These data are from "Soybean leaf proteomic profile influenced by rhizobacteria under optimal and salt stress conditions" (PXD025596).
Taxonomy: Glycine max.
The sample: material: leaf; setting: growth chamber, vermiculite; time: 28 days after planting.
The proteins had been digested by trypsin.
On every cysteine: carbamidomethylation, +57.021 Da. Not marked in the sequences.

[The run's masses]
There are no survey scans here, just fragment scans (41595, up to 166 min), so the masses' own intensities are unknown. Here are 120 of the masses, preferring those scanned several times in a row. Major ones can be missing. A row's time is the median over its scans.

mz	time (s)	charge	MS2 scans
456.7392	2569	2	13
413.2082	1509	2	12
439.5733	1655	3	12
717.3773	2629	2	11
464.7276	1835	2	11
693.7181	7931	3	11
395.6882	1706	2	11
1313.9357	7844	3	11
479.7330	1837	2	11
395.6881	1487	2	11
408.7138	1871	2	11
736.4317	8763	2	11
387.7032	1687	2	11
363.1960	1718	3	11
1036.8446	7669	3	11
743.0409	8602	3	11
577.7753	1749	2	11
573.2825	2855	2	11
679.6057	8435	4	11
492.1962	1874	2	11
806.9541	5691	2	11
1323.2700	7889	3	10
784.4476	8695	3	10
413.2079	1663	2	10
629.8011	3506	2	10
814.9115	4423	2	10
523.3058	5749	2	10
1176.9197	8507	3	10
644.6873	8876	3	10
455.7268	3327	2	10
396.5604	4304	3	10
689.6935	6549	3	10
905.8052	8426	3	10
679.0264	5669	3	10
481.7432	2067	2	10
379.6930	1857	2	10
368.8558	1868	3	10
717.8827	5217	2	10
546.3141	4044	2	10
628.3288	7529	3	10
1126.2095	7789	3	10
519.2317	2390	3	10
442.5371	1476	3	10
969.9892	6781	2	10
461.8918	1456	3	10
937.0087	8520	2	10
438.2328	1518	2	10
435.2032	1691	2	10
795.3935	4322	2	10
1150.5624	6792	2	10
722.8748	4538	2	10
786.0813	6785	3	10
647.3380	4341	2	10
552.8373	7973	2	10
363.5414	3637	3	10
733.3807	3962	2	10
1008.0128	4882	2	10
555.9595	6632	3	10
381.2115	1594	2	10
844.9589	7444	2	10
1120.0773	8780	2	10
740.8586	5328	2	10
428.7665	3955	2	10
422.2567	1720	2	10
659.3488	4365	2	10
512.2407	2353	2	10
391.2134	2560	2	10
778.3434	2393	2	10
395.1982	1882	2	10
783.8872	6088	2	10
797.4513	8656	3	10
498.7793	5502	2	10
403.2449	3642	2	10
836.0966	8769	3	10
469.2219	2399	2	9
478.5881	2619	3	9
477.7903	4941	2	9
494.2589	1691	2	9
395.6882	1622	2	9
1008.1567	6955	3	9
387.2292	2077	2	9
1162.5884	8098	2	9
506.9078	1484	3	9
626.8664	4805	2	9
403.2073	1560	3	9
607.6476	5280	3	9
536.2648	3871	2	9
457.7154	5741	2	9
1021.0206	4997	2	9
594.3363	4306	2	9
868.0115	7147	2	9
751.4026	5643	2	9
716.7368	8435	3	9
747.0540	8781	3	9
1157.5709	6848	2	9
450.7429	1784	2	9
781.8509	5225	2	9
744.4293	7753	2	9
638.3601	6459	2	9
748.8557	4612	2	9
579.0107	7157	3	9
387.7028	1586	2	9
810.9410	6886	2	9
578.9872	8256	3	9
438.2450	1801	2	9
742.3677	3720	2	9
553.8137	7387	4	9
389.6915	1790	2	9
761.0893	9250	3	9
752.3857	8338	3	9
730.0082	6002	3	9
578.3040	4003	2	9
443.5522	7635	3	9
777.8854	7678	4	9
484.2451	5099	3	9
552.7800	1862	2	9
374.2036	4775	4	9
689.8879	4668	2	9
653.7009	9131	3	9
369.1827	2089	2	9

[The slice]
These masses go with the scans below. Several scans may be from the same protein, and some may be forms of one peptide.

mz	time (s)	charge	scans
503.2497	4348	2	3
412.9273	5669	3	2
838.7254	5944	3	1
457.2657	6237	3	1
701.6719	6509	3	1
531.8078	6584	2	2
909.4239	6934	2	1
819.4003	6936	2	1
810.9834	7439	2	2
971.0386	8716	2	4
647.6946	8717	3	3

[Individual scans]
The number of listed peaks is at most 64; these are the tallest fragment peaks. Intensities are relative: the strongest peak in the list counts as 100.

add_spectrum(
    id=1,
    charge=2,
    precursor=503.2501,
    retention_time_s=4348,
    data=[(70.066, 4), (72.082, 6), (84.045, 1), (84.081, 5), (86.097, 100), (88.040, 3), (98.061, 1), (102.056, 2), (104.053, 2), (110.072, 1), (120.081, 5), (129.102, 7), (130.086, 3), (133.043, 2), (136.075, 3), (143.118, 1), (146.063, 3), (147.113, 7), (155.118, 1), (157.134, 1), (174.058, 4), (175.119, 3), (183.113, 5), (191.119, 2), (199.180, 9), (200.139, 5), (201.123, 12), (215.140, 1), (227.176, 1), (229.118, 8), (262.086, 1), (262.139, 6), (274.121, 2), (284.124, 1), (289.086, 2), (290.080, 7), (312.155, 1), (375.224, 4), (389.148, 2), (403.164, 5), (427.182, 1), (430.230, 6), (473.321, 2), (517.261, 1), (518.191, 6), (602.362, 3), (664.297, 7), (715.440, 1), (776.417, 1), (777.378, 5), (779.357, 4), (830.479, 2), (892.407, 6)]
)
Ion assignments: y1 (147.113), y2 (262.139), y3 (375.224), y5 (664.297), y6 (777.378), y7 (892.407), b2 (229.118), y1-18 (129.102), y1-17 (130.086), a2 (201.123), internal CE-28 (262.086), internal IC (274.121), internal CE (290.080), internal DIC (389.148), internal ICE (403.164), internal DICE (518.191), imm E-18 (84.045), imm K-17 (84.081), imm L/I (86.097), imm D (88.040), imm E (102.056), imm C(cam) (133.043)
Putative peptide: IDICEIDK
Confidence: 0.99
Also possible: nothing close

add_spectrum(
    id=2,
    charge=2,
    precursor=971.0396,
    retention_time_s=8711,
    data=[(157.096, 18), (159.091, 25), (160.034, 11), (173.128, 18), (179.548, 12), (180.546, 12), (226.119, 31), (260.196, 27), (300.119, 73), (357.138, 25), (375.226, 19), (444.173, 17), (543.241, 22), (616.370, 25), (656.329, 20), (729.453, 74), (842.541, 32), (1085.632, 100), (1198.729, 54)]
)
Ion assignments: y2 (260.196), y3 (375.226), y5 (616.370), y6 (729.453), y7 (842.541), y9 (1085.632), y10 (1198.729), a2 (173.128), internal PSD (300.119), internal PSDGS (444.173), internal PSDGSV (543.241), imm W (159.091)
Putative peptide: ISPSDGSVLGWILLQDLK
Confidence: 0.90
Also possible: nothing close

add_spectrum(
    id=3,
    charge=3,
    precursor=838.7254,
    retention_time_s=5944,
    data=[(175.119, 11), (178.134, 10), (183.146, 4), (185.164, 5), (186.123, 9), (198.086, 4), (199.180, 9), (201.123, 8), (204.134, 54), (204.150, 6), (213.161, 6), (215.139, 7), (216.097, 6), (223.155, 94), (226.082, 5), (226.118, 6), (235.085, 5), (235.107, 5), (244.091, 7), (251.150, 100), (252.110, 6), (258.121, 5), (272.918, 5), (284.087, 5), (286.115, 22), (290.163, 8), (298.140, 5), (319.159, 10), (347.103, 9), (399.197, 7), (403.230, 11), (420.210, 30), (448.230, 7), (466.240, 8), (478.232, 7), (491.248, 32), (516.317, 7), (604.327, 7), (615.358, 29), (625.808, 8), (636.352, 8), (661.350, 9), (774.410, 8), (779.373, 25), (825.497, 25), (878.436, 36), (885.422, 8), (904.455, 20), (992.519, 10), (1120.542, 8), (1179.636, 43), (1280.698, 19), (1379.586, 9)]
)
Ion assignments: y2 (204.134), y3 (319.159), y4 (420.210), y5 (491.248), y6 (604.327), y7 (661.350), y9 (904.455), y13 (1379.586), b2 (251.150), b4 (466.240), b5^2 (290.163), b6 (636.352), b11^2 (625.808), y2-18 (186.123), b4-18 (448.230), a2 (223.155), internal SQ-18 (198.086), internal LS (201.123), internal SQ (216.097), internal NH (252.110)
Putative peptide: HLSQIGTFNHDMNDGWGLATDGK
Confidence: 0.90
Also possible: nothing close

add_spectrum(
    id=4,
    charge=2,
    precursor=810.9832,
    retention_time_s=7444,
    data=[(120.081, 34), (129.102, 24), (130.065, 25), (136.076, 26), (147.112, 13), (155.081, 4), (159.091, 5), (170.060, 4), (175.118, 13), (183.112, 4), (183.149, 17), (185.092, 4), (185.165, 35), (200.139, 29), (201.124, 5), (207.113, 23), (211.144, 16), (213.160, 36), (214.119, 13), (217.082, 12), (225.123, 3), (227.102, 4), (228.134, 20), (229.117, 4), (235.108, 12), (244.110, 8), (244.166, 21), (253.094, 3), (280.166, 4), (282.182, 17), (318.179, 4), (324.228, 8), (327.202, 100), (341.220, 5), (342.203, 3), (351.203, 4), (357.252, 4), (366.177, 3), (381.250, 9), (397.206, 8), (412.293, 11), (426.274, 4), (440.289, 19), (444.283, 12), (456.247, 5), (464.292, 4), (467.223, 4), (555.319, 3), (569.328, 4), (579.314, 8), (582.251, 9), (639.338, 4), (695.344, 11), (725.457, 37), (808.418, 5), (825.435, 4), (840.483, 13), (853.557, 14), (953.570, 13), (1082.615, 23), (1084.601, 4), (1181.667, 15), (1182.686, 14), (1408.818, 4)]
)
Ion assignments: y1 (147.112), y2 (244.166), y3 (357.252), y4 (444.283), y7 (725.457), y8 (840.483), y9 (953.570), y10 (1082.615), y11 (1181.667), y13 (1408.818), b2 (213.160), b3 (327.202), b4 (440.289), y1-18 (129.102), y4-18 (426.274), a2 (185.165), a4 (412.293), internal SL-18 (183.112), internal PL-28 (183.149), internal NL-28 (200.139), internal SL (201.124), internal PL (211.144), internal VN (214.119), internal NL (228.134), internal VE (229.117), internal PLA (282.182), internal LVE (342.203), internal DPLA (397.206), internal NLVE (456.247)
Putative peptide: IVNLVEIDPLASLPK
Confidence: 0.99
Also possible: nothing close

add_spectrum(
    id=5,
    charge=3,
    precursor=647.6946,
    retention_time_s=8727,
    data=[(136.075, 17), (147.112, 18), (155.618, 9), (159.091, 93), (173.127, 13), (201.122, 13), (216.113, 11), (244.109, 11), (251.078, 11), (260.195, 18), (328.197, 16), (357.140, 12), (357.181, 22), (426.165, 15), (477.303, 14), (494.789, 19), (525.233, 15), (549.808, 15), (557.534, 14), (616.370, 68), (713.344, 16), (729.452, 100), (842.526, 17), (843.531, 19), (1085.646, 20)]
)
Same neutral mass as scan 2, at another charge and at about the same time. Recurring here: that scan's y2, y5, y6, y7 and y9.
Ion assignments: y1 (147.112), y2 (260.195), y5 (616.370), y6 (729.452), y7 (842.526), y9 (1085.646), b2 (201.122), a2 (173.127), internal GW-28 (216.113), internal GW (244.109), internal PSDG (357.140), imm W (159.091)
Putative peptide: ISPSDGSVLGWILLQDLK
Confidence: 0.90
Also possible: nothing close

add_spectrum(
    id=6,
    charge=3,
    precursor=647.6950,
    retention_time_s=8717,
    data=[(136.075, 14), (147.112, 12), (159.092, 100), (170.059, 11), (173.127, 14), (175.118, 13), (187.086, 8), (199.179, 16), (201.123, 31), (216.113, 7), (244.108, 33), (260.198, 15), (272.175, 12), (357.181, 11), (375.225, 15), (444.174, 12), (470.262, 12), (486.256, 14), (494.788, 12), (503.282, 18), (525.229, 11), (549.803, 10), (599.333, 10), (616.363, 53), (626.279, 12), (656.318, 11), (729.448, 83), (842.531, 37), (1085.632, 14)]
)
Same precursor as scan 5 and at about the same time. The peaks in common include scan 5's b2, y1, y2, y5, y6, y7 and y9.
Ion assignments: y1 (147.112), y2 (260.198), y3 (375.225), y4 (503.282), y5 (616.363), y6 (729.448), y7 (842.531), y9 (1085.632), b2 (201.123), y4-17 (486.256), y5-17 (599.333), b7-18 (626.279), a2 (173.127), internal GW-28 (216.113), internal GW (244.108), internal PSDGS (444.174), internal LLQD (470.262), imm W (159.092)
Putative peptide: ISPSDGSVLGWILLQDLK
Confidence: 0.99
Also possible: nothing close

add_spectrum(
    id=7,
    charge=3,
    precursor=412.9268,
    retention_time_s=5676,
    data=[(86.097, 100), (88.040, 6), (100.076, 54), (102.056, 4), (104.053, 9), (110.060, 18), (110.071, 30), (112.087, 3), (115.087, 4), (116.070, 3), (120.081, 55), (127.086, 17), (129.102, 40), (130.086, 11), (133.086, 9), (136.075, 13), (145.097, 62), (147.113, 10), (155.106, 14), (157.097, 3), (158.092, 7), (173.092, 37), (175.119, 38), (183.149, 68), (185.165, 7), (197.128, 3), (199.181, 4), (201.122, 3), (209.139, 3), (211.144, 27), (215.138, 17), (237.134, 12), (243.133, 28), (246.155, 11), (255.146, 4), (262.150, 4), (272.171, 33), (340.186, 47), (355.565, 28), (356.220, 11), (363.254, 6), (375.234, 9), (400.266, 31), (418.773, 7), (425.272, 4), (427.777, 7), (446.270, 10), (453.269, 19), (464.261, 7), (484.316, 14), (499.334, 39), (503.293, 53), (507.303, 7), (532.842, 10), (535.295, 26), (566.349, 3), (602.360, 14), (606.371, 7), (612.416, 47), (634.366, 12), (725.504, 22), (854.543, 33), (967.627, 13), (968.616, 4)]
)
Ion assignments: y1 (175.119), y2 (272.171), y3 (400.266), y4 (499.334), y5 (612.416), y6 (725.504), y6^2 (363.254), y7 (854.543), y7^2 (427.777), y8 (967.627), y8^2 (484.316), y9^2 (532.842), y9^3 (355.565), b2 (173.092), y1-17 (158.092), y2-17 (255.146), y7-18^2 (418.773), a2 (145.097), internal PL-28 (183.149), internal PL (211.144), internal LE-28 (215.138), internal LE (243.133), internal PLE (340.186), internal PLEI (453.269), internal PLEIL (566.349), imm L/I (86.097), imm E (102.056), imm R-17 (112.087)
Putative peptide: ATPLEILVKPR
Confidence: 0.99
Also possible: nothing close

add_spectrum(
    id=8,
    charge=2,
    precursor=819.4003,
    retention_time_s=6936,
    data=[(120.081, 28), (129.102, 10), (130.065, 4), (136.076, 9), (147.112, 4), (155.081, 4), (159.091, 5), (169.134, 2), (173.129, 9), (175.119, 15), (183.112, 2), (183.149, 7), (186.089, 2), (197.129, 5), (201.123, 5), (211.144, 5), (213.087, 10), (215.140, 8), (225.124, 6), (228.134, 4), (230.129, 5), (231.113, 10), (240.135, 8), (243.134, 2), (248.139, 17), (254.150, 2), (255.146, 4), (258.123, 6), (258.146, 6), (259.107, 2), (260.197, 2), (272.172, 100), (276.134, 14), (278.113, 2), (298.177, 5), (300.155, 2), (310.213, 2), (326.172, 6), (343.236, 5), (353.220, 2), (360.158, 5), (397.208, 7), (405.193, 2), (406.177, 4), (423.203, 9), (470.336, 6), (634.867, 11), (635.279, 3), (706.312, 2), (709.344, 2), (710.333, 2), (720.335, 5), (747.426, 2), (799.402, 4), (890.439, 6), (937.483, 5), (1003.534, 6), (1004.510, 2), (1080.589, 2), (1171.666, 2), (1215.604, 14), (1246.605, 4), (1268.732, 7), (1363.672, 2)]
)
Ion assignments: y1 (175.119), y2 (272.172), y6 (720.335), y8 (890.439), y9 (1003.534), y11 (1215.604), b2 (276.134), b3 (423.203), b5 (635.279), y2-17 (255.146), b2-18 (258.123), b2-17 (259.107), b3-18 (405.193), b3-17 (406.177), a2 (248.139), internal PD (213.087), internal AVG (228.134), internal DIA (300.155), internal PDI (326.172), internal FPD (360.158), internal PDIA (397.208), imm F (120.081)
Putative peptide: QFFPDIAVGFEDPR
Confidence: 0.99
Also possible: nothing close

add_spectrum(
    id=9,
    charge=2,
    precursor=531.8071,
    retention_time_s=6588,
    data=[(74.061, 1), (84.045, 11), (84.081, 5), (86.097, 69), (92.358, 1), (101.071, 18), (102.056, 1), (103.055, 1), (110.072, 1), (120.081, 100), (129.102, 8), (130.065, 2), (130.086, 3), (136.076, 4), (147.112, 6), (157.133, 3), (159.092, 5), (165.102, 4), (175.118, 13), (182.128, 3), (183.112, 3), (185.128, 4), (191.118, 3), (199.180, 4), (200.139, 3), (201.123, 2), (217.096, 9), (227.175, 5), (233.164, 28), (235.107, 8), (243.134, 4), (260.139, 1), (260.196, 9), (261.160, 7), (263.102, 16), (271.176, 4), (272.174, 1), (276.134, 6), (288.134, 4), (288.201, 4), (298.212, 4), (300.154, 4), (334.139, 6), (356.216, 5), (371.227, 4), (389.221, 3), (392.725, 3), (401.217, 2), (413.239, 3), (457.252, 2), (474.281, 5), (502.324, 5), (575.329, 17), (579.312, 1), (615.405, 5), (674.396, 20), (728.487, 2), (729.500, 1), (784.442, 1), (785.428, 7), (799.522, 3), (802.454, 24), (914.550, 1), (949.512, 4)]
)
Ion assignments: y1 (175.118), y2 (288.201), y3 (474.281), y4 (575.329), y5 (674.396), y6 (802.454), b2 (261.160), b3 (389.221), y2-17 (271.176), y3-17 (457.252), y6-18 (784.442), y6-17 (785.428), y6-18^2 (392.725), a2 (233.164), internal VT-18 (183.112), internal VT (201.123), internal TW-28 (260.139), internal FQ (276.134), internal TW (288.134), internal TWL (401.217), imm T (74.061), imm Q-17 (84.045), imm L/I (86.097), imm Q (101.071), imm F (120.081), imm W (159.092)
Putative peptide: LFQVTWLR
Confidence: 0.99
Also possible: nothing close
Likely also present: FDALLIELK (2+, m/z 531.32): y1 (147.112), y2 (260.196), b2 (263.102), b3 (334.139), y4 (502.324), y5 (615.405), y6 (728.487), y7 (799.522), y8 (914.550)

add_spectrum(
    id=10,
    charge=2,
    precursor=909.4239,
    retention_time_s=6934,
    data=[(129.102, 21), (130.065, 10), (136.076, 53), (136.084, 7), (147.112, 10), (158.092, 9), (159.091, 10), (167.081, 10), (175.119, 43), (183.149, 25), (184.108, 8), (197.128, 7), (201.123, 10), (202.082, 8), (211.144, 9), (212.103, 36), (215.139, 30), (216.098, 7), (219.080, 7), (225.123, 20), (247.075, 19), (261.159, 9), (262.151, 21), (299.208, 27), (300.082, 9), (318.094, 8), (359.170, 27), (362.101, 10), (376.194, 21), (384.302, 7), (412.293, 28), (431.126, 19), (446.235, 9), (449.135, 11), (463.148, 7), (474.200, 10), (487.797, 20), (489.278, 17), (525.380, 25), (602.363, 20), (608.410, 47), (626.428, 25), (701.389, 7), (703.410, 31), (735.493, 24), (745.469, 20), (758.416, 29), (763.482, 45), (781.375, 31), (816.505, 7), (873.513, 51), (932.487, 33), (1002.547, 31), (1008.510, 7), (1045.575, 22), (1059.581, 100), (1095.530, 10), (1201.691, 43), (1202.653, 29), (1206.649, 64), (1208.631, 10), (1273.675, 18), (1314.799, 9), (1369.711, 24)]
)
Ion assignments: y1 (175.119), y2 (262.151), y3 (376.194), y4 (489.278), y5 (602.363), y6 (703.410), y8 (873.513), y10 (1059.581), y11 (1206.649), y12 (1369.711), b2 (247.075), b3 (362.101), b4 (449.135), y1-17 (158.092), y3-17 (359.170), b4-18 (431.126), a2 (219.080), internal LT-18 (197.128), internal NS (202.082), internal LT (215.139), internal DDS-18 (300.082), internal DDS (318.094), imm Y (136.076)
Putative peptide: MDDSYFGEGLTLLNSR
Confidence: 0.99
Also possible: nothing close

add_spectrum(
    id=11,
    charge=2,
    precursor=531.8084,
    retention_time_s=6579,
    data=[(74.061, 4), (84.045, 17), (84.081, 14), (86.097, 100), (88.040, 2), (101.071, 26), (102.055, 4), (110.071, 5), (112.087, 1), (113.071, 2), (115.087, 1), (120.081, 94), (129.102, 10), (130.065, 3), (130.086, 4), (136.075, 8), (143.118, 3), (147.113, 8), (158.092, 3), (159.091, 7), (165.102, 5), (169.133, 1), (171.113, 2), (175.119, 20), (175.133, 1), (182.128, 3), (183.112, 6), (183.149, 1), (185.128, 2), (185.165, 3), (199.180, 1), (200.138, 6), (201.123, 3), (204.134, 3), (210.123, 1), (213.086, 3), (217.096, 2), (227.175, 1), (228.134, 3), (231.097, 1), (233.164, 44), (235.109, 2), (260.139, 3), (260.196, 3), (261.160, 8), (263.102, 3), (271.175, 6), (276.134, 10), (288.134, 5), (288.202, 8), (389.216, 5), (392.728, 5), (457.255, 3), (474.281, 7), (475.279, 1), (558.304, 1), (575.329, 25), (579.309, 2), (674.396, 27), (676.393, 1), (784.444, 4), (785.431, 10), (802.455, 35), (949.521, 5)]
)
Same precursor as scan 9 and at about the same time. The peaks in common include scan 9's b2, b3, y1, y2, y3, y4, y5 and y6.
Ion assignments: y1 (175.119), y2 (288.202), y3 (474.281), y4 (575.329), y5 (674.396), y6 (802.455), y7 (949.521), b2 (261.160), b3 (389.216), y1-17 (158.092), y2-17 (271.175), y3-17 (457.255), y4-17 (558.304), y6-18 (784.444), y6-17 (785.431), y6-18^2 (392.728), a2 (233.164), internal VT-18 (183.112), internal QV-28 (200.138), internal VT (201.123), internal QV (228.134), internal TW-28 (260.139), internal FQ (276.134), internal TW (288.134), imm T (74.061), imm Q-17 (84.045), imm L/I (86.097), imm Q (101.071), imm R-17 (112.087), imm F (120.081), imm W (159.091)
Putative peptide: LFQVTWLR
Confidence: 0.99
Also possible: nothing close

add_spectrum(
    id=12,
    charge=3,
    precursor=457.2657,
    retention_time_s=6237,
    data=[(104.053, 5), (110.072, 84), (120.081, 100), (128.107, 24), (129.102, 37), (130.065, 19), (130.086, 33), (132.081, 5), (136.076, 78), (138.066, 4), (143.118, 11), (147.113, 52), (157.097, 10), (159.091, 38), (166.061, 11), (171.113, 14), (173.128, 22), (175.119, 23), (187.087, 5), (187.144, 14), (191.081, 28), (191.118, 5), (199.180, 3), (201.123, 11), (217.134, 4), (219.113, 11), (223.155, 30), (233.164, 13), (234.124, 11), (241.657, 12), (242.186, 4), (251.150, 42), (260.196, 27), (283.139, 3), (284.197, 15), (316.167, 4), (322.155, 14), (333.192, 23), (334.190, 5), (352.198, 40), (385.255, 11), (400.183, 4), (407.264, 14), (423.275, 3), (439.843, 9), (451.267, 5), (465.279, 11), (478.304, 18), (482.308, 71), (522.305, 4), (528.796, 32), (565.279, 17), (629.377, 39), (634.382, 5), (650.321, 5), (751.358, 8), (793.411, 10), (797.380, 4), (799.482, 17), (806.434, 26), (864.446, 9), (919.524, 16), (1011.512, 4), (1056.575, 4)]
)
Ion assignments: y1 (147.113), y2 (260.196), y3 (407.264), y4 (478.304), y6 (634.382), y8 (806.434), y9 (919.524), y10 (1056.575), y10^2 (528.796), b2 (201.123), b4 (451.267), b8 (793.411), y1-18 (129.102), y1-17 (130.086), y2-18 (242.186), b4-18^2 (217.134), a2 (173.128), internal TLH (352.198), internal TLHI (465.279), imm H (110.072), imm F (120.081)
Putative peptide: VTLHIGDGVAFLK
Confidence: 0.99
Also possible: nothing close

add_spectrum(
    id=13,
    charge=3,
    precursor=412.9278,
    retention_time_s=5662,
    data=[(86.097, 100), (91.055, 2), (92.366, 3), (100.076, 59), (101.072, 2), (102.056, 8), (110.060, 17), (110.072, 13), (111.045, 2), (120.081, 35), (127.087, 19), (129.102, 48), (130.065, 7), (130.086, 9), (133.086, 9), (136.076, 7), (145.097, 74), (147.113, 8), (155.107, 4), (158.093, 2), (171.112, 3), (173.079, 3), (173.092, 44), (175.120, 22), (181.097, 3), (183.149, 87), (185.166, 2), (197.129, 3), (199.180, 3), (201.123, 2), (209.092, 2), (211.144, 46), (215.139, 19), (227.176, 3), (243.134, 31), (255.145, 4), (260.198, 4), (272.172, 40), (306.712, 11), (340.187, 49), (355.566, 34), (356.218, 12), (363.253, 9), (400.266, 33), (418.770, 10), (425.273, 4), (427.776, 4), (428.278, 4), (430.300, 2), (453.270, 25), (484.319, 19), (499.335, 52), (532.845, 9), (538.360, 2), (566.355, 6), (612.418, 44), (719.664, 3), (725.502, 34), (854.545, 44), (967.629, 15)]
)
The same precursor as scan 7 and at about the same time. Recurring here: scan 7's y6, y6^2, y7, y7^2, y8, y8^2, y9^2 and y9^3.
Ion assignments: y1 (175.120), y2 (272.172), y3 (400.266), y4 (499.335), y5 (612.418), y5^2 (306.712), y6 (725.502), y6^2 (363.253), y7 (854.545), y7^2 (427.776), y8 (967.629), y8^2 (484.319), y9^2 (532.845), y9^3 (355.566), b2 (173.092), y1-17 (158.093), y2-17 (255.145), y7-18^2 (418.770), a2 (145.097), internal PL-28 (183.149), internal IL-28 (199.180), internal PL (211.144), internal LE-28 (215.139), internal IL (227.176), internal LE (243.134), internal PLE (340.187), internal LEI (356.218), internal PLEI (453.270), internal PLEIL (566.355), imm L/I (86.097), imm E (102.056), y7^2 iso1 (428.278)
Putative peptide: ATPLEILVKPR
Confidence: 0.99
Also possible: nothing close

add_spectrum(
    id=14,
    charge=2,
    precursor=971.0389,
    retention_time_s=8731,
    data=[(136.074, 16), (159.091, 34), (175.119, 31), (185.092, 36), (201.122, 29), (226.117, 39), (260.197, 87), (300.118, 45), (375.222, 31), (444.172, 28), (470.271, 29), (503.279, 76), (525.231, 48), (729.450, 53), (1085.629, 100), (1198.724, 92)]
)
The same neutral mass as scan 6, in a different charge state and at about the same time. The peaks in common include scan 6's b2, y2, y3, y4, y6 and y9.
Ion assignments: y2 (260.197), y3 (375.222), y4 (503.279), y6 (729.450), y9 (1085.629), y10 (1198.724), b2 (201.122), internal SP (185.092), internal PSD (300.118), internal PSDGS (444.172), internal LGWI (470.271), imm W (159.091)
Putative peptide: ISPSDGSVLGWILLQDLK
Confidence: 0.90
Also possible: nothing close

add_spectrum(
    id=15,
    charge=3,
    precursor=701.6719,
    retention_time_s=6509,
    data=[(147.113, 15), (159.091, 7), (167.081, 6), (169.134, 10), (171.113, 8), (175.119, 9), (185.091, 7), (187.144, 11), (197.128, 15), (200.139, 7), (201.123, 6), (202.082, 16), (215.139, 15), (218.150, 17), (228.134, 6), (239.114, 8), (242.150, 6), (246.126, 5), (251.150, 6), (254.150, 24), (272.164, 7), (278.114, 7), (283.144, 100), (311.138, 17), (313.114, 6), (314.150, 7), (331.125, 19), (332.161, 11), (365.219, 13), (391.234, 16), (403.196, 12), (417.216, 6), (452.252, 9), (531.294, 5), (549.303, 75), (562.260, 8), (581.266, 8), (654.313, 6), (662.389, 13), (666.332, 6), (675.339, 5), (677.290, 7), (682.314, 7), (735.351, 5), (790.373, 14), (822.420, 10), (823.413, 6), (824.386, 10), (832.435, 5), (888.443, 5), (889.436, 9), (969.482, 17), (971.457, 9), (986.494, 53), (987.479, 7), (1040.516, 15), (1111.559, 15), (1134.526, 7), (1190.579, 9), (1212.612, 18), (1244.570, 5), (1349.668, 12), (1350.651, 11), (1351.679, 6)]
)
Ion assignments: y1 (147.113), y2 (218.150), y3 (365.219), y4 (452.252), y5 (549.303), y6 (662.389), y7 (822.420), y8 (969.482), y9 (1040.516), y10 (1111.559), y11 (1212.612), y12 (1349.668), y12^2 (675.339), b2 (311.138), b10 (1134.526), y2-18 (200.139), y2-17 (201.123), y5-18 (531.294), y7-17^2 (403.196), y12-18^2 (666.332), a2 (283.144), internal PS-18 (167.081), internal PS (185.091), internal NS (202.082), internal HT (239.114), internal IH (251.150), internal YN (278.114), internal NSE-18 (313.114), internal PSF-18 (314.150), internal NSE (331.125), internal PSF (332.161)
Putative peptide: FYNSEIHTAAFCLPSFAK
Confidence: 0.99
Also possible: nothing close

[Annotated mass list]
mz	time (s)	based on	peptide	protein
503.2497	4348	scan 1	IDICEIDK	spermidine synthase (C6THA0)
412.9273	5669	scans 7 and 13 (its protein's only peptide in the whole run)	ATPLEILVKPR	CYP82A3 (rests on one peptide)
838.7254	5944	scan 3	HLSQIGTFNHDMNDGWGLATDGK	Glutamine cyclotransferase (K7LDM2)
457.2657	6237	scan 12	VTLHIGDGVAFLK	a variant or close relative of spermidine synthase (C6THA0)
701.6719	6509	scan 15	FYNSEIHTAAFCLPSFAK	spermidine synthase (C6THA0)
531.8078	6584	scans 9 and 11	LFQVTWLR	Glutamine cyclotransferase (K7LDM2)
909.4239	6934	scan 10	MDDSYFGEGLTLLNSR	Glutamine cyclotransferase (K7LDM2)
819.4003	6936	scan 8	QFFPDIAVGFEDPR	spermidine synthase (C6THA0)
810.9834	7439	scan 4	IVNLVEIDPLASLPK	U2A'/phosphoprotein 32 family A C-terminal domain-containing protein (A0A0R0HSC1)
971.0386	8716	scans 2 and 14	ISPSDGSVLGWILLQDLK	Glutamine cyclotransferase (K7LDM2)
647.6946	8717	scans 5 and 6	ISPSDGSVLGWILLQDLK	Glutamine cyclotransferase (K7LDM2)

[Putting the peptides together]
- Scans 1, 8, 12 and 15: 4 peptides of spermidine synthase (LOC100792107, C6THA0) or of its close relatives.
- Scans 2, 3, 5, 6, 9, 10, 11 and 14: 4 peptides of Glutamine cyclotransferase (LOC100812294, K7LDM2). These scans cover residues 110-133, 143-165 and 228-245 of its 323 residues.